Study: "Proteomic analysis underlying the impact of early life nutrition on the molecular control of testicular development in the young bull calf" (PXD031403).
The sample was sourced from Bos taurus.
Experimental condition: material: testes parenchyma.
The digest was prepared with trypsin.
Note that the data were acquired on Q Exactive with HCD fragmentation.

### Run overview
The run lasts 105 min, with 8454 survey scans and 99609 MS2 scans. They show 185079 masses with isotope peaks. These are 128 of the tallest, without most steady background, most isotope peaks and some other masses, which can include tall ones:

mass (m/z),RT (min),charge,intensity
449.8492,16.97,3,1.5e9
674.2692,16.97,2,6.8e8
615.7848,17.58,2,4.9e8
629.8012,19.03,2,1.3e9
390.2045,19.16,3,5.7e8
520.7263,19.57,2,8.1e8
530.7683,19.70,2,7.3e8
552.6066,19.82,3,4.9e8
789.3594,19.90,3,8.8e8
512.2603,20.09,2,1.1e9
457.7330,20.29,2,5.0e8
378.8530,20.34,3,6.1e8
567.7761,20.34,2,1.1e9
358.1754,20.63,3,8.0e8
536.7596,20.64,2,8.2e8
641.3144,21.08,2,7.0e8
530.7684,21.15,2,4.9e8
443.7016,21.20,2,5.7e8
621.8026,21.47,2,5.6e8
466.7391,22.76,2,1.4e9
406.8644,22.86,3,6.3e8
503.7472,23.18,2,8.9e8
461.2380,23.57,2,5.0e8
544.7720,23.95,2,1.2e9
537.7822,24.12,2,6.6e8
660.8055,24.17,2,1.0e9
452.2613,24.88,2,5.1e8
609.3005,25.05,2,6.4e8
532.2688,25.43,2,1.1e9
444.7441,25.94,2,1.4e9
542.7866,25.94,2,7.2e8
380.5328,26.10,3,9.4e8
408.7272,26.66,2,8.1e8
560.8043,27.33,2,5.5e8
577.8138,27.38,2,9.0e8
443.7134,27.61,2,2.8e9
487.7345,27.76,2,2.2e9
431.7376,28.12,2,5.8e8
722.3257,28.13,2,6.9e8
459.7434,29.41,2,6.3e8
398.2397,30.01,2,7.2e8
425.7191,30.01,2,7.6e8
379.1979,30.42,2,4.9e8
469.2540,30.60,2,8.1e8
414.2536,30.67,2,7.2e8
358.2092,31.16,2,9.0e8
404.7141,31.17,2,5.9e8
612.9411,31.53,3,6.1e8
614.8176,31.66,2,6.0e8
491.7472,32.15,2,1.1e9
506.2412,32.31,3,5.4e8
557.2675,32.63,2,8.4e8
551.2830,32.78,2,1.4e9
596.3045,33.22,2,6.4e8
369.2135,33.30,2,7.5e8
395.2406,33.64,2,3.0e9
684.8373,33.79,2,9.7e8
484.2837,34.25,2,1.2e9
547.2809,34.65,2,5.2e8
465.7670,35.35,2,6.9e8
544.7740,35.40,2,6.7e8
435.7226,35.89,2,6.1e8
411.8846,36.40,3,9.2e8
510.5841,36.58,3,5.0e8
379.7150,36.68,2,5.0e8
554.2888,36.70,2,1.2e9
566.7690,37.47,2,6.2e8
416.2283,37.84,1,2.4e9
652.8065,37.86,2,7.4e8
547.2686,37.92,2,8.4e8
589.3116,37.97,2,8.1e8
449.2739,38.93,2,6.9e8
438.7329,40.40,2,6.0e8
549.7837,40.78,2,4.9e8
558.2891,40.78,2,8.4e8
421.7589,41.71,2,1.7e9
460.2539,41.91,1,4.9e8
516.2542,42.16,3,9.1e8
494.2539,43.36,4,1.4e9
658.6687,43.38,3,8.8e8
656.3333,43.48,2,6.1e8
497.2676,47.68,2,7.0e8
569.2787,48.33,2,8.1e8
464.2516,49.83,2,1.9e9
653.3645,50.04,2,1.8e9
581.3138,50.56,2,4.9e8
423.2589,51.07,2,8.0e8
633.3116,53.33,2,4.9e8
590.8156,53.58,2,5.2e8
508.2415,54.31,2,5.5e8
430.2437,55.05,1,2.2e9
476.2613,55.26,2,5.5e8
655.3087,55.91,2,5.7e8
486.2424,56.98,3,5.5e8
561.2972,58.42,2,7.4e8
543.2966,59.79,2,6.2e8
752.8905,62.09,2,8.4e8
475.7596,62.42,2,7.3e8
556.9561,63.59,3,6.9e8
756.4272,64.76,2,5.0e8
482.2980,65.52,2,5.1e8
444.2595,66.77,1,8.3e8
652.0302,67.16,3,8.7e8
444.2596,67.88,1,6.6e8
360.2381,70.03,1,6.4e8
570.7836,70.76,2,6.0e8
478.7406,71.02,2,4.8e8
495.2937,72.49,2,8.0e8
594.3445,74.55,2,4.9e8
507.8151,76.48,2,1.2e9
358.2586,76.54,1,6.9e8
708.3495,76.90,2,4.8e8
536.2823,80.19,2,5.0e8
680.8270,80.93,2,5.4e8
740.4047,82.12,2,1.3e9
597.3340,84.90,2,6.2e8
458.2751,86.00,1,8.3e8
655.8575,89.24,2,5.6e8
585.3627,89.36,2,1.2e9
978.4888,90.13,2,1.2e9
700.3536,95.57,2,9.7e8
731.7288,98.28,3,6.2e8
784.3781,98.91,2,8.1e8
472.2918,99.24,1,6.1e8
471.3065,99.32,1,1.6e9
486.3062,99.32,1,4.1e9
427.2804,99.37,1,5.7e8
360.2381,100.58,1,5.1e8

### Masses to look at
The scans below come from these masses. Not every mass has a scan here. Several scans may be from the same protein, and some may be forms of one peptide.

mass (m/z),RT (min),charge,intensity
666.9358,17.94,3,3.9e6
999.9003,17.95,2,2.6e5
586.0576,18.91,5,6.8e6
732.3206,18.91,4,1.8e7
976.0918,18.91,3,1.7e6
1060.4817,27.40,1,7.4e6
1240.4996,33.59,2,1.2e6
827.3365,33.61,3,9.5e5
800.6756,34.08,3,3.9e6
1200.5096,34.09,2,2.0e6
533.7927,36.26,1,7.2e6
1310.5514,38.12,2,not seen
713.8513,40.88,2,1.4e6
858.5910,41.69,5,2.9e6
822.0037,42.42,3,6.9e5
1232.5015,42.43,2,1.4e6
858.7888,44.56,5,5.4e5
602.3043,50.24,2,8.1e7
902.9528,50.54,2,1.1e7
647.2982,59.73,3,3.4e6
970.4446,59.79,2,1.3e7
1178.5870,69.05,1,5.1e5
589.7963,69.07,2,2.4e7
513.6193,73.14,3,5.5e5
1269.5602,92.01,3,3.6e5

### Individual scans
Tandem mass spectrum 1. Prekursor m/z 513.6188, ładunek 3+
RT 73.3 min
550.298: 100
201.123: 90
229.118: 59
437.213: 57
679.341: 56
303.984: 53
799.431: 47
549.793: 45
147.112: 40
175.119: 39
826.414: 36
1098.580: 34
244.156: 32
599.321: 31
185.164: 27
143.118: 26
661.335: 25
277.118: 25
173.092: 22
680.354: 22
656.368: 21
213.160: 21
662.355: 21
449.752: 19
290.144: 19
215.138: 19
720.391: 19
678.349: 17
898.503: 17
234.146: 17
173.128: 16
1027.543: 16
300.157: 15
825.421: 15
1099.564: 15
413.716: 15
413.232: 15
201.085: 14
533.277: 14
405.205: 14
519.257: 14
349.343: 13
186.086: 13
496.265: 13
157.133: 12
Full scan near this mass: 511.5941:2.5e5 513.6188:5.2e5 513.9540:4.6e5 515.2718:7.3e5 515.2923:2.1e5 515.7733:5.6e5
Interpretation: VEIVAEVHVSTVEK
Reliability: 99%
Other candidates: none
From: A-kinase anchoring protein 12 (AKAP12, A0A3Q1MSB2)
What each peak is: 147.11 y1; 201.12 a2; 229.12 b2; 300.16 int VAE; 437.21 int AEVH; 449.75 y8++; 549.79 y10++; 720.39 y13++; 799.43 y7; 898.50 y8; 1027.54 y9; 1098.58 y10

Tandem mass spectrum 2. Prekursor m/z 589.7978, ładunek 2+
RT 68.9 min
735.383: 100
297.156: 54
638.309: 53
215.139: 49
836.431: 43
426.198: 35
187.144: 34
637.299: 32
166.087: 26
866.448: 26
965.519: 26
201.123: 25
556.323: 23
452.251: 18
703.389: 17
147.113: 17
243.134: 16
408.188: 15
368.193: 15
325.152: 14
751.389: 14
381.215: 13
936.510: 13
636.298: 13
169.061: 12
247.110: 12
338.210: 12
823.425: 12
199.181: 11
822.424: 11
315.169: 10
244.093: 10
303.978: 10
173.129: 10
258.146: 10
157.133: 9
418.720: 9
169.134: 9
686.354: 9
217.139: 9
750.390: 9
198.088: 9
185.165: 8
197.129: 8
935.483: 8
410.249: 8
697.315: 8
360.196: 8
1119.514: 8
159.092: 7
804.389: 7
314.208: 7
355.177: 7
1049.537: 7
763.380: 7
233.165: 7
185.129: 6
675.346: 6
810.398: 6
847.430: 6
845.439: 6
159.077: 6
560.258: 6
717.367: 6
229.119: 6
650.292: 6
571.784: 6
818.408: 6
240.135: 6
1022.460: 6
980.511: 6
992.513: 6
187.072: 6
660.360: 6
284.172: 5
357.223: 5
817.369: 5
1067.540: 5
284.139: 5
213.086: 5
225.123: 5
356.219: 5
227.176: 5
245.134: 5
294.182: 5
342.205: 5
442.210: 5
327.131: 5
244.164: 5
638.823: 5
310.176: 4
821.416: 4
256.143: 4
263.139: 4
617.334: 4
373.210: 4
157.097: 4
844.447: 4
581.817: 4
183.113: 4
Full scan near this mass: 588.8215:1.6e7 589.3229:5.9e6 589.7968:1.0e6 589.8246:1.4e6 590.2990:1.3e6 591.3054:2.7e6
Interpretation: EGGVTPWASFK
Reliability: 99%
Other candidates: none
From: A-kinase anchoring protein 12 (AKAP12, A0A3Q1MSB2)
What each peak is: 147.11 y1; 159.08 a2; 159.09 imm W; 169.06 b2-H2O; 187.07 b2; 240.14 int GVT-H2O; 244.09 b3; 258.15 int GVT; 294.18 y2; 315.17 int GGVT; 325.15 b4-H2O; 355.18 int PWA; 368.19 y6++; 381.22 y3; 418.72 y7++; 426.20 b5-H2O; 442.21 int PWAS; 452.25 y4; 717.37 y6-H2O; 735.38 y6; 836.43 y7; 992.51 y9; 1049.54 y10
Likely co-fragmented peptide: VM(+15.99)LMASPSMEDLYHK (3+), giving 247.11 b2; 284.17 y2; 360.20 b3; 675.35 y5; 804.39 y6; 1022.46 y8; 1119.51 y9

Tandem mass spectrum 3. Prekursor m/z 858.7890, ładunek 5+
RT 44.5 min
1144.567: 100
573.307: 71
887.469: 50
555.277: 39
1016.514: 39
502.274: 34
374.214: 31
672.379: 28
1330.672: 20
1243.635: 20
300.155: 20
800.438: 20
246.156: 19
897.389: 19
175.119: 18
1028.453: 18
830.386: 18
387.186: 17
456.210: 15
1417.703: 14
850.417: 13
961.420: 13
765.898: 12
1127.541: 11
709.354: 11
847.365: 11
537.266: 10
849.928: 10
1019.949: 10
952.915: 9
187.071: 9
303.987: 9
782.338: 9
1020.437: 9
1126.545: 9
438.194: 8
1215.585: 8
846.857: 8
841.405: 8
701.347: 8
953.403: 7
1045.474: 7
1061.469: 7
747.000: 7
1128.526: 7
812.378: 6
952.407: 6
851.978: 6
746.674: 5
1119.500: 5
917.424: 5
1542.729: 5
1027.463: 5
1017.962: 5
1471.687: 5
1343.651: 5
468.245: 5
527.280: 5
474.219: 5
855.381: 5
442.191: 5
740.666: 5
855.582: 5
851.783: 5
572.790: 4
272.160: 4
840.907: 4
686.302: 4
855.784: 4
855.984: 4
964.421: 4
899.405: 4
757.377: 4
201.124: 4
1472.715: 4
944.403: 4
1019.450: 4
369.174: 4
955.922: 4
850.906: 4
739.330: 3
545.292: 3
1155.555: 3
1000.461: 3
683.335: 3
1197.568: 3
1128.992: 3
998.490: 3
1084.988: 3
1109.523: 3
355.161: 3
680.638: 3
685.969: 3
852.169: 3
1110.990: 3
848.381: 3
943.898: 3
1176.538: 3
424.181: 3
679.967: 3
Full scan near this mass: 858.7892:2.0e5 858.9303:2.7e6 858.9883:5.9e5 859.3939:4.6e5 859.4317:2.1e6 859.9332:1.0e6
Interpretation: QSTEKPEEAPQ(+0.98)REPSC(+57.02)AEISLQTESGQAAEEGKDEGEEK
Reliability: 75%
Other candidates: Q(+0.98)STEKPEEAPQREPSC(+57.02)AEISLQTESGQAAEEGKDEGEEK (confidence 5%)
These differ only in where the modification sits.
From: A-kinase anchoring protein 12 (AKAP12, A0A3Q1MSB2), if the peptide is right
What each peak is, assuming the first: 387.19 y3-H2O; 456.21 b8-H2O++; 685.97 b18+++; 686.30 b18+++ iso1; 782.34 y15++; 812.38 y23+++; 846.86 y16++; 847.37 y16++ iso1; 848.38 b15++; 855.38 prec-NH3^5; 855.58 prec-NH3^5 iso1; 855.78 prec-NH3^5 iso2; 855.98 prec-NH3^5 iso3; 897.39 y17++; 952.41 y18-H2O++; 952.92 y18-NH3++; 961.42 y18++; 1000.46 b9; 1017.96 y19++; 1019.45 b18-H2O++; 1019.95 b18-NH3++; 1020.44 y9; 1028.45 b18++; 1061.47 y20++; 1084.99 b19++; 1109.52 y21-NH3++; 1119.50 b20-H2O++; 1128.53 b20++; 1176.54 b21-NH3++

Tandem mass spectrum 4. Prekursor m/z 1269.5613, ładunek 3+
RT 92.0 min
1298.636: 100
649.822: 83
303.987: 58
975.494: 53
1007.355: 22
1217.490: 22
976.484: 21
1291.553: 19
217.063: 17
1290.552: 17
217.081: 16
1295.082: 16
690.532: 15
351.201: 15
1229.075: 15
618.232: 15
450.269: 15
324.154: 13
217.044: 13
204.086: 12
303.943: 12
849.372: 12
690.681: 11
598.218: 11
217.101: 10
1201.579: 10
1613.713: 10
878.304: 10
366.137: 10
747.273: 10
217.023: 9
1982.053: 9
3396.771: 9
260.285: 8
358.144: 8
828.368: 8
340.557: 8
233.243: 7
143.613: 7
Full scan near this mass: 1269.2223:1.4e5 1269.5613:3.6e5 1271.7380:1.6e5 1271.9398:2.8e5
Interpretation: EEMPEMMEPIPASESSVDELM(+15.99)QPPEPQANDVGFK with an M+2 precursor
Reliability: 55%
Other candidates: EEMPEMMEPIP(+15.99)ASESSVDELMQPPEPQANDVGFK with an M+2 precursor (confidence 25%); EEMPEMMEPIPASESSVDELM(+15.99)Q(+0.98)PPEPQANDVGFK with an M+1 precursor (confidence 10%)
From: A-kinase anchoring protein 12 (AKAP12, A0A3Q1MSB2)
What each peak is, assuming the first: 217.08 int SE; 324.15 int PPE; 351.20 y3; 358.14 int EMP; 450.27 y4; 598.22 b5-H2O; 649.82 y12++; 747.27 b6; 878.30 b7; 975.49 y9; 1007.36 b8; 1201.58 y11; 1217.49 b10; 1298.64 y12

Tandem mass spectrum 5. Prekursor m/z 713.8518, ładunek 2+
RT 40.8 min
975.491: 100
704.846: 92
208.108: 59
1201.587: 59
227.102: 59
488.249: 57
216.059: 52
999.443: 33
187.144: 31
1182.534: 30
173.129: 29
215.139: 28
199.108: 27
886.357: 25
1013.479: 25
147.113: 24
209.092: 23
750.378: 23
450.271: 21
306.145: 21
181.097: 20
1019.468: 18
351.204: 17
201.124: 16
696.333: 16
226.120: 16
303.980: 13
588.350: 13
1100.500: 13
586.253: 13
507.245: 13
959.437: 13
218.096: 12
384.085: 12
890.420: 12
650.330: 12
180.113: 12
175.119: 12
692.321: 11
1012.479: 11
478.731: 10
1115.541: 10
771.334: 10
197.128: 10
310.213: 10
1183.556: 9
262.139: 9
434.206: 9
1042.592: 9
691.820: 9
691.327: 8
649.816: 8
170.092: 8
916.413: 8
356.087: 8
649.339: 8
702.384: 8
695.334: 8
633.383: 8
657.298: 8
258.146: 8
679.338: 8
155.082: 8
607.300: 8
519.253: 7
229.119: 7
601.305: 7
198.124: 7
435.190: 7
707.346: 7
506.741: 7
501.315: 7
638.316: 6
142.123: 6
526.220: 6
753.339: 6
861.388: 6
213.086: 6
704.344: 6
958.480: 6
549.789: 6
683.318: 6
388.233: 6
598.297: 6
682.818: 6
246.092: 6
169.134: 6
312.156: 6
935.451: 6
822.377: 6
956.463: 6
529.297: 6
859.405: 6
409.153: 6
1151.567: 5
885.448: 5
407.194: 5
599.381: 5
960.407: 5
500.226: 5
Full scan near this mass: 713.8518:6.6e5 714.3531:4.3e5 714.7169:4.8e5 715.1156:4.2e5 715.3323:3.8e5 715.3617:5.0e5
Interpretation: QPPEPQANDVGFK
Reliability: 99%
Other candidates: none
From: A-kinase anchoring protein 12 (AKAP12, A0A3Q1MSB2)
What each peak is: 147.11 y1; 198.12 a2; 208.11 b2-H2O; 209.09 b2-NH3; 226.12 b2; 306.15 b3-NH3; 351.20 y3; 434.21 b4-H2O; 435.19 b4-NH3; 450.27 y4; 488.25 y9++; 601.31 y11++; 649.82 y12++; 679.34 y6; 704.85 prec-H2O++; 750.38 y7; 960.41 b9-NH3; 975.49 y9; 1201.59 y11

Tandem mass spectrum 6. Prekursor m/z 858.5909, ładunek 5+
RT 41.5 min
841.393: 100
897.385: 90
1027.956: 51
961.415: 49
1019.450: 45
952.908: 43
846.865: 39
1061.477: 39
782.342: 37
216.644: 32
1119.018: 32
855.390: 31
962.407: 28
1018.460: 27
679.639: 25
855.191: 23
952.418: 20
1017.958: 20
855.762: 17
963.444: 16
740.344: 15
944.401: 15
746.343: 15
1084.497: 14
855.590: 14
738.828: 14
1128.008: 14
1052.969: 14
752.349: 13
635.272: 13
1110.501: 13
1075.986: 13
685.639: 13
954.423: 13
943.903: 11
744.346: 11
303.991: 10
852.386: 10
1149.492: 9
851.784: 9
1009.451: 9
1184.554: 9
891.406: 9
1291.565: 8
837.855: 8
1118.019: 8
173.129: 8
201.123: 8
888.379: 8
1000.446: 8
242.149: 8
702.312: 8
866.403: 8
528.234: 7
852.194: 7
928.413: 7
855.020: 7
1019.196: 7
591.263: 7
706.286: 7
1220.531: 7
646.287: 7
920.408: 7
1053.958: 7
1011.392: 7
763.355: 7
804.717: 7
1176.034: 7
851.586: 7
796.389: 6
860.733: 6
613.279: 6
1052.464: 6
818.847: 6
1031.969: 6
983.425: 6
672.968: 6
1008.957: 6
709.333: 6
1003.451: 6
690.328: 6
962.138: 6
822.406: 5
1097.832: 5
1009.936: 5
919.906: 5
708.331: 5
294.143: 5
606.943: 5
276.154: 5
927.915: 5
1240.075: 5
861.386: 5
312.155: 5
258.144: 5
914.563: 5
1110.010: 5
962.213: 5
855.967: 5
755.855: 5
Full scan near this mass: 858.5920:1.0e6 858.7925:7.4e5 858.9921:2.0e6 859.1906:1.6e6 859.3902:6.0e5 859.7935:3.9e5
Interpretation: QSTEKPEEAPQREPSC(+57.02)AEISLQTESGQAAEEGKDEGEEK
Reliability: 99%
Other candidates: none
From: A-kinase anchoring protein 12 (AKAP12, A0A3Q1MSB2)
What each peak is: 173.13 int IS-CO; 201.12 int IS; 242.15 int LQ; 258.14 y2-H2O; 276.15 y2; 591.26 y5; 613.28 b11++; 646.29 y12++; 685.64 b18+++; 706.29 y6; 738.83 y14++; 752.35 b20+++; 755.86 b13++; 782.34 y15++; 837.86 y16-H2O++; 846.87 y16++; 855.19 prec-NH3^5; 855.39 prec-NH3^5 iso1; 855.59 prec-NH3^5 iso2; 866.40 b23+++; 888.38 y17-H2O++; 891.41 y8; 897.39 y17++; 927.92 b16++; 928.41 b16++ iso1; 952.42 y18-H2O++; 952.91 y18-NH3++; 954.42 b17-H2O++; 961.42 y18++; 963.44 b17++; 983.43 b9-NH3; 1000.45 b9; 1008.96 y19-H2O++; 1009.45 y19-NH3++; 1017.96 y19++; 1018.46 y19++ iso1; 1019.45 b18-NH3++; 1027.96 b18++; 1052.46 y20-H2O++; 1052.97 y20-NH3++; 1061.48 y20++; 1075.99 b19-NH3++; 1084.50 b19++; 1118.02 y21++; 1119.02 b20-H2O++; 1128.01 b20++; 1149.49 y10; 1176.03 b21-NH3++; 1184.55 b21++; 1220.53 y11; 1240.08 b22-NH3++; 1291.57 y12

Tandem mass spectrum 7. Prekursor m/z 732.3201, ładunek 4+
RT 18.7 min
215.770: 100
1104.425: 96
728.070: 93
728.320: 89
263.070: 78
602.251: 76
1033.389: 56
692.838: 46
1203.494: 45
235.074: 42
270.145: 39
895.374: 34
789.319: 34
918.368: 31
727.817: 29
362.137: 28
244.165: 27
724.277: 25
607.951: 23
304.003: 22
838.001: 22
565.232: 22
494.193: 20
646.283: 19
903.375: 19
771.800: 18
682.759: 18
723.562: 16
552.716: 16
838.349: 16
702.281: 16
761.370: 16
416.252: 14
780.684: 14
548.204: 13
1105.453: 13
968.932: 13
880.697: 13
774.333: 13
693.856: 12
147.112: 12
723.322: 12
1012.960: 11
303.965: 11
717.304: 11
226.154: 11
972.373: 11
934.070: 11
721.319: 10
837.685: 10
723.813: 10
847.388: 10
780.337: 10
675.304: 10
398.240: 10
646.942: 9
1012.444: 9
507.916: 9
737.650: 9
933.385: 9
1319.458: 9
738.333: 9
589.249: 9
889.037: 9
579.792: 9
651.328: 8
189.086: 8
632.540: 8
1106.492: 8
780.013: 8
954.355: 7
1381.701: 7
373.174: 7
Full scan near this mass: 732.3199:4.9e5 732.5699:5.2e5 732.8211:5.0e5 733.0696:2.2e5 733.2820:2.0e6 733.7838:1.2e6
Interpretation: KDESEGAGESDGAGDHPEPSRETGDATPK
Reliability: 99%
Other candidates: none
From: A-kinase anchoring protein 12 (AKAP12, A0A3Q1MSB2)
What each peak is: 147.11 y1; 226.15 y2-H2O; 244.17 y2; 270.15 int ATP; 373.17 b3; 398.24 y4-H2O; 416.25 y4; 507.92 y14+++; 579.79 y11++; 589.25 b5; 607.95 y18+++; 646.28 y19+++; 675.30 y20+++; 692.84 y13++; 717.30 b7; 727.82 prec-H2O++++; 728.07 prec-NH3++++; 728.32 prec-NH3++++ iso1; 761.37 y14++; 771.80 b16++; 774.33 b8; 780.01 y24+++; 780.34 b23+++; 837.69 b25+++; 847.39 y16++; 903.38 b9; 933.39 b19++; 968.93 y19++; 972.37 b10-H2O; 1012.44 y20++

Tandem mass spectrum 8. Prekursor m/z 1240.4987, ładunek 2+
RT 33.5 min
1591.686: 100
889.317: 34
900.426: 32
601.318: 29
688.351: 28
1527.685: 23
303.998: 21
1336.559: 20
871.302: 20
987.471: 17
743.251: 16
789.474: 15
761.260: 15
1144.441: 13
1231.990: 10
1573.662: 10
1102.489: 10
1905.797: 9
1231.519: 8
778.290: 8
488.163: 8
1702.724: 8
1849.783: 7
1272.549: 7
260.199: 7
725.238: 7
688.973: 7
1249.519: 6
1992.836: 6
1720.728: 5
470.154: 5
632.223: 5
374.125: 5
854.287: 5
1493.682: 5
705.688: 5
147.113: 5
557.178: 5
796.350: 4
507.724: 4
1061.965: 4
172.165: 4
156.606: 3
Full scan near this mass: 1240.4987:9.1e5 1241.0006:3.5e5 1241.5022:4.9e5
Interpretation: GGDEESGEQPSASM(+15.99)DSPDSPDELK
Reliability: 99%
Other candidates: none
From: A-kinase anchoring protein 12 (AKAP12, A0A3Q1MSB2)
What each peak is: 147.11 y1; 260.20 y2; 470.15 b5-H2O; 488.16 b5; 557.18 b6-H2O; 601.32 y5; 632.22 b7; 688.35 y6; 743.25 b8-H2O; 761.26 b8; 796.35 y15++; 871.30 b9-H2O; 889.32 b9; 900.43 y8; 987.47 y9; 1102.49 y10; 1144.44 b12; 1231.52 y11-H2O; 1231.99 prec-NH3++; 1249.52 y11; 1336.56 y12; 1527.69 y15-CH4SO; 1573.66 y15-H2O; 1591.69 y15; 1702.72 y16-NH3; 1905.80 y18; 1992.84 y19

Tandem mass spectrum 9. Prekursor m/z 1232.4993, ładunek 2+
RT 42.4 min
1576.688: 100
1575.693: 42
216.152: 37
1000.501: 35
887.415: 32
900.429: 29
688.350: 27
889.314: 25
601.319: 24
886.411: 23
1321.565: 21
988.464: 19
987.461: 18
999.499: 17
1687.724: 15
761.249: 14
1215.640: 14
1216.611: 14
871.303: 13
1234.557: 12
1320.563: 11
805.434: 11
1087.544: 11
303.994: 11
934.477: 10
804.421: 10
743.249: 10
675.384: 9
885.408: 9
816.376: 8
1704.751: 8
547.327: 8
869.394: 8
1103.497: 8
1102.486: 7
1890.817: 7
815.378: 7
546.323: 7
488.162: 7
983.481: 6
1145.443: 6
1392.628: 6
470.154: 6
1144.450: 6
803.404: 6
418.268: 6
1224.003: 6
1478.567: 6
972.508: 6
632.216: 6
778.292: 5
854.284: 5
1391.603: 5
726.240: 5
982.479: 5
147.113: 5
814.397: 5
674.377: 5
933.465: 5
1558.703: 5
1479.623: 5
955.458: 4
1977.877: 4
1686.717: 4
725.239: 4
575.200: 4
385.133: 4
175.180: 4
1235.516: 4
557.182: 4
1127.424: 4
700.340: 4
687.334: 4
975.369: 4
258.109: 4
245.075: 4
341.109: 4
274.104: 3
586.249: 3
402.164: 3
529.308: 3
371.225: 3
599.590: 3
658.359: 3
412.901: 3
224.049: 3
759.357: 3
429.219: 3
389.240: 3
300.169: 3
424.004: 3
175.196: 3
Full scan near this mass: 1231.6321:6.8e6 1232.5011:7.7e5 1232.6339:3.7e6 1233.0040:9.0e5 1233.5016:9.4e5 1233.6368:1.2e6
Against scan 8, this peptide measures about 16.00 Da lighter. Shared peaks include that scan's b9, b12, y1, y5, y6, y8, y9 and y10. Shifted by that mass: that scan's y12 to 1320.56, y15 to 1575.69.
Interpretation: GGDEESGEQPSASMDSPDSPDELK
Reliability: 99%
Other candidates: none
From: A-kinase anchoring protein 12 (AKAP12, A0A3Q1MSB2)
What each peak is: 147.11 y1; 274.10 int ESG; 341.11 b4-H2O; 371.23 y3-H2O; 389.24 y3; 402.16 int SGEQ; 470.15 b5-H2O; 488.16 b5; 557.18 b6-H2O; 575.20 b6; 601.32 y5; 632.22 b7; 688.35 y6; 743.25 b8-H2O; 761.25 b8; 871.30 b9-H2O; 889.31 b9; 900.43 y8; 987.46 y9; 988.46 y9 iso1; 1102.49 y10; 1103.50 y10 iso1; 1144.45 b12; 1320.56 y12; 1391.60 y13; 1575.69 y15; 1686.72 y16-NH3

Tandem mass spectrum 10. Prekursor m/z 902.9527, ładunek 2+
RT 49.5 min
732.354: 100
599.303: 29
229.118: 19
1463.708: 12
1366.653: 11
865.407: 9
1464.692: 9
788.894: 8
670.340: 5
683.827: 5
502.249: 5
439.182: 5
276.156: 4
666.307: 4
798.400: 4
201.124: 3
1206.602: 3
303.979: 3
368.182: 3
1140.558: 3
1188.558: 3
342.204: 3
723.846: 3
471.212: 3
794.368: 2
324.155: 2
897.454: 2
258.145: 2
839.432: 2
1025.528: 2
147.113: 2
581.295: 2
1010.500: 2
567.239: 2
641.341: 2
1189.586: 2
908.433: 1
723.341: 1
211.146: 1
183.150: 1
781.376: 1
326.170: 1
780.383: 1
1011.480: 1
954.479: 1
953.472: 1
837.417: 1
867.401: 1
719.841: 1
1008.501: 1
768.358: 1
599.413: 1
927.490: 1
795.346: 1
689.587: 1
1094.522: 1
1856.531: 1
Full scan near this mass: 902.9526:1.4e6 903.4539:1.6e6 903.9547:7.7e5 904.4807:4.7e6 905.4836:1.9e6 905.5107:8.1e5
Interpretation: VELPPEDQVQAPPEEK
Reliability: 99%
Other candidates: none
From: A-kinase anchoring protein 12 (AKAP12, A0A3Q1MSB2)
What each peak is: 147.11 y1; 183.15 int LP-CO; 201.12 a2; 211.15 int LP; 229.12 b2; 258.15 y2-H2O; 276.16 y2; 324.16 int PPE; 342.20 b3; 439.18 int PPED; 502.25 y4; 567.24 int PPEDQ; 581.30 y5-H2O; 599.30 y5; 666.31 int PPEDQV; 670.34 y6; 683.83 y12++; 723.34 y13-H2O++; 723.85 y13-NH3++; 732.35 y13++; 780.38 b7; 781.38 y7-NH3; 788.89 y14++; 798.40 y7; 908.43 b8; 1008.50 y9-NH3; 1025.53 y9; 1140.56 y10; 1189.59 b11-NH3; 1206.60 b11; 1366.65 y12; 1463.71 y13

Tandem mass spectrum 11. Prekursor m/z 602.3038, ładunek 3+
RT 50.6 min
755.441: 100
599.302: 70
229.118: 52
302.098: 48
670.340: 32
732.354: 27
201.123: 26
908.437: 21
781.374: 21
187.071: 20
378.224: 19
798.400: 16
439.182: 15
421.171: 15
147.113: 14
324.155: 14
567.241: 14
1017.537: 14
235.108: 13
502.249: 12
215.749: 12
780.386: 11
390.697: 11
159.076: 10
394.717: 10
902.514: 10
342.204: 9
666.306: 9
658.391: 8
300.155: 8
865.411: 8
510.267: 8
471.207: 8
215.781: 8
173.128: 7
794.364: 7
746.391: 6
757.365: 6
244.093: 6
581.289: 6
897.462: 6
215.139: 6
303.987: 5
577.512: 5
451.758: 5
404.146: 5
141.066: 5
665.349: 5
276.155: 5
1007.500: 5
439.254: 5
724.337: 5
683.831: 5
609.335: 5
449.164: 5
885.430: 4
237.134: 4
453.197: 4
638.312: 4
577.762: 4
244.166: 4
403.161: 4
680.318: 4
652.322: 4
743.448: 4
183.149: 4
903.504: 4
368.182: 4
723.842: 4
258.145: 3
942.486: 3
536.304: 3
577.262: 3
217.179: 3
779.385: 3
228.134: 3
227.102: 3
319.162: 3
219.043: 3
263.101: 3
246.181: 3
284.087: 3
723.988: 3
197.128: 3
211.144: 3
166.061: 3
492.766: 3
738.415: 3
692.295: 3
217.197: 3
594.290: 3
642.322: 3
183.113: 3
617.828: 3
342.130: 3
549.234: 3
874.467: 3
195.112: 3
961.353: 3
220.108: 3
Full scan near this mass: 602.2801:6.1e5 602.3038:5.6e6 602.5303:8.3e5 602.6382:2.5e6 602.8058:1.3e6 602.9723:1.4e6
The same neutral mass as scan 10, in a different charge state. The peaks in common include scan 10's y1, y2, y4, y5, y6, y7, y12++ and y13++.
Interpretation: VELPPEDQVQAPPEEK
Reliability: 99%
Other candidates: none
From: A-kinase anchoring protein 12 (AKAP12, A0A3Q1MSB2)
What each peak is: 147.11 y1; 183.15 int LP-CO; 195.11 int PP; 201.12 a2; 211.14 int LP; 227.10 int PE; 228.13 int QV; 229.12 b2; 244.09 int DQ; 258.15 y2-H2O; 276.16 y2; 300.16 y5++; 324.16 int PPE; 342.13 int PED; 342.20 b3; 390.70 y7-H2O++; 439.18 int PPED; 439.25 b4; 453.20 int PPEE; 502.25 y4; 536.30 b5; 567.24 int PPEDQ; 581.29 y5-H2O; 599.30 y5; 652.32 y6-H2O; 665.35 b6; 666.31 int PPEDQV; 670.34 y6; 683.83 y12++; 723.84 y13-NH3++; 724.34 y13-NH3++ iso1; 732.35 y13++; 780.39 b7; 781.37 y7-NH3; 798.40 y7; 897.46 y8; 908.44 b8; 1007.50 b9

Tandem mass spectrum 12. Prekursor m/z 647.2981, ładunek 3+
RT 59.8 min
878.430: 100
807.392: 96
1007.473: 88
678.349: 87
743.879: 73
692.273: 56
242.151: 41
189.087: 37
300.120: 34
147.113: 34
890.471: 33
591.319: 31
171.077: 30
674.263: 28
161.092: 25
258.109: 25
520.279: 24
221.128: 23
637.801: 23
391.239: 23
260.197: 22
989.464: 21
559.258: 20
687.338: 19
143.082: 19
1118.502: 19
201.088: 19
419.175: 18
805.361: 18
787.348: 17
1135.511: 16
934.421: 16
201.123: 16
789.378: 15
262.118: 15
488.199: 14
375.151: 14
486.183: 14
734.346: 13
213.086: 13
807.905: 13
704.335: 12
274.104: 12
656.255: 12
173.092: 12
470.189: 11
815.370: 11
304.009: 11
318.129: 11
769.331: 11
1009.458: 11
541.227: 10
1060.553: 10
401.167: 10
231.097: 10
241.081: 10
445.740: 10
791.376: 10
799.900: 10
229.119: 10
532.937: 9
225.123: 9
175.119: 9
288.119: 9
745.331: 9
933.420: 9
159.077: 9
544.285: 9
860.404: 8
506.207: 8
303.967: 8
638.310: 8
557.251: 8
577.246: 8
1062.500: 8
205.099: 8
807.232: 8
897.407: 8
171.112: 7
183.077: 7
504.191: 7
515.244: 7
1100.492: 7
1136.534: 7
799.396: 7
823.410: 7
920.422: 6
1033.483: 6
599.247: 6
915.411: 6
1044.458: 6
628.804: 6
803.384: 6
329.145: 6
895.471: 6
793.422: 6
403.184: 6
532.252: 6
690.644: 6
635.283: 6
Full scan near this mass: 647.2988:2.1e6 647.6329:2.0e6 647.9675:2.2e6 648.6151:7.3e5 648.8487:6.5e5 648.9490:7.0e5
Interpretation: STETSADLQEAESAEMLK
Reliability: 99%
Other candidates: none
From: A-kinase anchoring protein 12 (AKAP12, A0A3Q1MSB2)
What each peak is: 147.11 y1; 159.08 int SA; 161.09 a2; 171.08 b2-H2O; 173.09 int EA-CO; 183.08 int EA-H2O; 189.09 b2; 201.09 int EA; 201.12 int DL-CO; 229.12 int DL; 242.15 int LQ; 258.11 int QE; 260.20 y2; 274.10 int SAD; 288.12 int AES; 300.12 b3-H2O; 318.13 b3; 329.15 int QEA; 375.15 int TSAD; 391.24 y3; 401.17 b4-H2O; 419.18 b4; 488.20 b5-H2O; 506.21 b5; 520.28 y4; 559.26 y10-H2O++; 577.25 b6; 591.32 y5; 674.26 b7-H2O; 678.35 y6; 692.27 b7; 787.35 b8-H2O; 789.38 y7-H2O; 805.36 b8; 807.39 y7; 878.43 y8; 915.41 b9-H2O; 933.42 b9; 989.46 y9-H2O; 1007.47 y9; 1044.46 b10-H2O; 1118.50 y10-NH3
Likely co-fragmented peptide: ETATPATDFLAR (2+), giving 175.12 y1; 231.10 b2; 403.18 b4; 793.42 y7; 890.47 y8; 934.42 b9

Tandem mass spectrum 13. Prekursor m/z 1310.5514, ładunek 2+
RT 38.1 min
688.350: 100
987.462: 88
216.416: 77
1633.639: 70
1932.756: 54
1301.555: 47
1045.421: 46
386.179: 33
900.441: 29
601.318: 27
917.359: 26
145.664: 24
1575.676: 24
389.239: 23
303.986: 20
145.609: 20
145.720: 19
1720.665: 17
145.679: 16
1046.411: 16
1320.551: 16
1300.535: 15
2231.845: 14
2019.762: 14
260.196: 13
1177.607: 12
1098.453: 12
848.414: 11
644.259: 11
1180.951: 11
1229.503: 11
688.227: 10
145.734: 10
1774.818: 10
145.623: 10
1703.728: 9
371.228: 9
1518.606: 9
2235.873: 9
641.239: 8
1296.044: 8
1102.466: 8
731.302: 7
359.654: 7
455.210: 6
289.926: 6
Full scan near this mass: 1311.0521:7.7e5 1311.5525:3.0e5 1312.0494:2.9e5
Against scan 9, this peptide measures about 156.10 Da heavier. Shared peaks include that scan's y3, y5, y6, y8, y9, y12 and y15. Moved by the same mass: that scan's b5 to 644.26 (b6 here), b6 to 731.30 (b7 here), b8 to 917.36 (b9 here), b9 to 1045.42 (b10 here), b12 to 1300.54 (b13 here).
Interpretation: RGGDEESGEQPSASMDSPDSPDELK
Reliability: 99%
Other candidates: none
From: A-kinase anchoring protein 12 (AKAP12, A0A3Q1MSB2)
What each peak is: 260.20 y2; 371.23 y3-H2O; 386.18 b4; 389.24 y3; 455.21 int PDEL; 601.32 y5; 641.24 int PDSPDE; 644.26 b6; 688.35 y6; 731.30 b7; 900.44 y8; 917.36 b9; 987.46 y9; 1045.42 b10; 1180.95 b23++; 1229.50 b12; 1300.54 b13; 1301.56 prec-H2O++; 1320.55 y12; 1518.61 b15; 1575.68 y15; 1633.64 b16; 1703.73 y16; 1720.67 b17; 1932.76 b19; 2019.76 b20; 2231.85 b22

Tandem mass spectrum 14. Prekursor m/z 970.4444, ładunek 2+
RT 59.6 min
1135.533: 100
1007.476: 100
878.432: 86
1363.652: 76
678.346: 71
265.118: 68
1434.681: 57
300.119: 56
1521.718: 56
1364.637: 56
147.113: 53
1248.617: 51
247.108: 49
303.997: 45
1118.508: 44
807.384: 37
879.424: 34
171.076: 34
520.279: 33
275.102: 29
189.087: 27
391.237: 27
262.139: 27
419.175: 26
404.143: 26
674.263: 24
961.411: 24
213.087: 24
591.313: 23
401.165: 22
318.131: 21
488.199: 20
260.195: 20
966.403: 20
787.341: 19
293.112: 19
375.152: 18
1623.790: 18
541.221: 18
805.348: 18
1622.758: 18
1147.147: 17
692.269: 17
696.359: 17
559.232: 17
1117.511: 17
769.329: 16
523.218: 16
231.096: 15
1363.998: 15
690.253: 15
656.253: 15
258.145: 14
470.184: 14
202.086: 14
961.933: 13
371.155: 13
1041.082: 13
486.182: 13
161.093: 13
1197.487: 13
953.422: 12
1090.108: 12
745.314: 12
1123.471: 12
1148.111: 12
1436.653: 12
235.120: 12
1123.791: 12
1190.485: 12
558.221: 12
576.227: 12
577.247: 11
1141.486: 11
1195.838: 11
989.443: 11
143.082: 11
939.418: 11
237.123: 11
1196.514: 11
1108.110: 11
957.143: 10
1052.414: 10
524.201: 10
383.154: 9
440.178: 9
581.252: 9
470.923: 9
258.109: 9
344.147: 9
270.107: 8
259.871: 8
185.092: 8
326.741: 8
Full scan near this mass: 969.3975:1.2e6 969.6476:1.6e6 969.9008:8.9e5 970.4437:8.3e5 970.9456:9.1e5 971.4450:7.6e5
Same neutral mass as scan 12, at another charge and at about the same time. Recurring here: scan 12's y2, y3, y4, y5, y6, y7, y8 and y9.
Interpretation: STETSADLQEAESAEMLK
Reliability: 99%
Other candidates: none
From: A-kinase anchoring protein 12 (AKAP12, A0A3Q1MSB2)
What each peak is: 147.11 y1; 161.09 a2; 171.08 b2-H2O; 189.09 b2; 213.09 int TE-H2O; 231.10 int TE; 258.11 int QE; 260.20 y2; 300.12 b3-H2O; 318.13 b3; 375.15 int TSAD; 391.24 y3; 401.17 b4-H2O; 419.18 b4; 488.20 b5-H2O; 520.28 y4; 559.23 b6-H2O; 577.25 b6; 591.31 y5; 674.26 b7-H2O; 678.35 y6; 692.27 b7; 787.34 b8-H2O; 805.35 b8; 807.38 y7; 878.43 y8; 961.93 prec-NH3++; 989.44 y9-H2O; 1007.48 y9; 1117.51 y10-H2O; 1118.51 y10-NH3; 1135.53 y10; 1248.62 y11; 1363.65 y12; 1434.68 y13; 1521.72 y14; 1622.76 y15

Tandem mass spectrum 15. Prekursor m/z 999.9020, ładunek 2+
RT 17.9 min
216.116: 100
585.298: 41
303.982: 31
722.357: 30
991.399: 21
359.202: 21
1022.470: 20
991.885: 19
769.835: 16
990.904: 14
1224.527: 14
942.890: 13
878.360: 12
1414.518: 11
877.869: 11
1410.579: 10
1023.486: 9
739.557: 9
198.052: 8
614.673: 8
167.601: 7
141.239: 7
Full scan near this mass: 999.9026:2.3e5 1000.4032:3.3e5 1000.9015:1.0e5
Interpretation: DESEGAGESDGAGDHPEPSR
Reliability: 90%
Other candidates: none
From: A-kinase anchoring protein 12 (AKAP12, A0A3Q1MSB2)
What each peak is: 359.20 y3; 585.30 y5; 722.36 y6; 769.84 y16++; 877.87 y18++; 990.90 prec-H2O++; 991.40 prec-NH3++; 1022.47 y10; 1224.53 y12; 1410.58 y14; 1414.52 b15

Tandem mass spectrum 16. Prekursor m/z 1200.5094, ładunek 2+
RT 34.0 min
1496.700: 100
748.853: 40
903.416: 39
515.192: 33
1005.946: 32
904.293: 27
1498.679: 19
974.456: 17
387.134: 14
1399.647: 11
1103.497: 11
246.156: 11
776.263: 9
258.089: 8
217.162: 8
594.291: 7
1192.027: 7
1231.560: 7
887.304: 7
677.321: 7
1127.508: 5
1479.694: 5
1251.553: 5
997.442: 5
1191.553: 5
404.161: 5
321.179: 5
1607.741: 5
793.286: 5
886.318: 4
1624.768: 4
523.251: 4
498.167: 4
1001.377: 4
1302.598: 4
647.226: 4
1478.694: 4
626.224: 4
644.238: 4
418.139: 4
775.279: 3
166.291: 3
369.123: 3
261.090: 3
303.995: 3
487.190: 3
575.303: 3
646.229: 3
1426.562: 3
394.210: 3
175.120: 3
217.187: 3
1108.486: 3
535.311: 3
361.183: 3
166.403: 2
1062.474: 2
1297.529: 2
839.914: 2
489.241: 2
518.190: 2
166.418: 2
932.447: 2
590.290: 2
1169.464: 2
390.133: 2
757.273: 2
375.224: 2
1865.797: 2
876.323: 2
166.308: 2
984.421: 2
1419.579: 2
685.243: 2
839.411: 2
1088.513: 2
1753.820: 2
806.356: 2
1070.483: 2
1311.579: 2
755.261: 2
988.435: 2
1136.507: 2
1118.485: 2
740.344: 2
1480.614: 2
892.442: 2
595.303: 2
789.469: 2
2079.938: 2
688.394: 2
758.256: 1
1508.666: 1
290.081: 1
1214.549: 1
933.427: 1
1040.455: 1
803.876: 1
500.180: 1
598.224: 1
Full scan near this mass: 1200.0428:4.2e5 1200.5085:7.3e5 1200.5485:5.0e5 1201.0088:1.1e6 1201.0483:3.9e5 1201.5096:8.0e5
Interpretation: MEEPC(+57.02)EQPPAQEAPESTQDAR
Reliability: 99%
Other candidates: none
From: A-kinase anchoring protein 12 (AKAP12, A0A3Q1MSB2)
What each peak is: 175.12 y1; 246.16 y2; 258.09 int PC(+57.02); 261.09 b2; 290.08 int C(+57.02)E; 361.18 y3; 369.12 int EPC(+57.02)-H2O; 387.13 int EPC(+57.02); 390.13 b3; 394.21 int QPPA; 418.14 int C(+57.02)EQ; 487.19 b4; 489.24 y4; 515.19 int PC(+57.02)EQ; 523.25 int PPAQE; 590.29 y5; 594.29 int PPAQEA; 647.23 b5; 677.32 y6; 740.34 y14-NH3++; 748.85 y14++; 758.26 b6-H2O; 776.26 b6; 803.88 y15-H2O++; 806.36 y7; 886.32 b7-H2O; 887.30 b7-NH3; 903.42 y8; 974.46 y9; 997.44 y18-NH3++; 1001.38 b8; 1005.95 y18++; 1070.48 y19++; 1103.50 y10; 1169.46 b10; 1231.56 y11; 1297.53 b11; 1302.60 y12; 1399.65 y13; 1426.56 b12; 1478.69 y14-H2O; 1479.69 y14-NH3; 1496.70 y14; 1607.74 y15-NH3; 1624.77 y15; 1753.82 y16

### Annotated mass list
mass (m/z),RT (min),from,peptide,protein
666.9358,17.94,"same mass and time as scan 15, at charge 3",DESEGAGESDGAGDHPEPSR,AKAP12
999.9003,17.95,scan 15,DESEGAGESDGAGDHPEPSR,AKAP12
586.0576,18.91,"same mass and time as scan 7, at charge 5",KDESEGAGESDGAGDHPEPSRETGDATPK,AKAP12
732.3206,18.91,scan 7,KDESEGAGESDGAGDHPEPSRETGDATPK,AKAP12
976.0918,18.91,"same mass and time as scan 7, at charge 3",KDESEGAGESDGAGDHPEPSRETGDATPK,AKAP12
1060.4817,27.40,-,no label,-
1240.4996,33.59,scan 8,GGDEESGEQPSASM(+15.99)DSPDSPDELK,AKAP12
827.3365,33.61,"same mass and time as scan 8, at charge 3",GGDEESGEQPSASM(+15.99)DSPDSPDELK,AKAP12
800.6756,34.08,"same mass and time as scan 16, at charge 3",MEEPC(+57.02)EQPPAQEAPESTQDAR,AKAP12
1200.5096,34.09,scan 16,MEEPC(+57.02)EQPPAQEAPESTQDAR,AKAP12
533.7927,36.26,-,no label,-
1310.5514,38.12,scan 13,RGGDEESGEQPSASMDSPDSPDELK,AKAP12
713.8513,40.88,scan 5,QPPEPQANDVGFK,AKAP12
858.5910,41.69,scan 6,QSTEKPEEAPQREPSC(+57.02)AEISLQTESGQAAEEGKDEGEEK,AKAP12
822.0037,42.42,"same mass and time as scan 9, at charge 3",GGDEESGEQPSASMDSPDSPDELK,AKAP12
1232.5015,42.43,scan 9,GGDEESGEQPSASMDSPDSPDELK,AKAP12
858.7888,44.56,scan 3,QSTEKPEEAPQ(+0.98)REPSC(+57.02)AEISLQTESGQAAEEGKDEGEEK (uncertain),"AKAP12, if the peptide is right"
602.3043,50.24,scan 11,VELPPEDQVQAPPEEK,AKAP12
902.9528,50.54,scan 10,VELPPEDQVQAPPEEK,AKAP12
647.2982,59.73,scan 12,STETSADLQEAESAEMLK,AKAP12
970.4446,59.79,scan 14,STETSADLQEAESAEMLK,AKAP12
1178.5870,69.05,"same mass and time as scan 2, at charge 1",EGGVTPWASFK,AKAP12
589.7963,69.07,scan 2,EGGVTPWASFK,AKAP12
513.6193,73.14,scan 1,VEIVAEVHVSTVEK,AKAP12
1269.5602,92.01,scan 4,EEMPEMMEPIPASESSVDELM(+15.99)QPPEPQANDVGFK with an M+2 precursor (modification uncertain),AKAP12

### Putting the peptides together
- Scans 1, 2, 4, 5, 6, 7, 8, 9, 10, 11, 12, 13, 14, 15 and 16: 12 peptides of A-kinase anchoring protein 12 (AKAP12, A0A3Q1MSB2). These scans cover residues 126-159, 189-217, 223-261, 330-350, 358-373, 386-399, 420-437, 510-534 and 579-589 of its 1740 residues. Scan 3 may belong here too.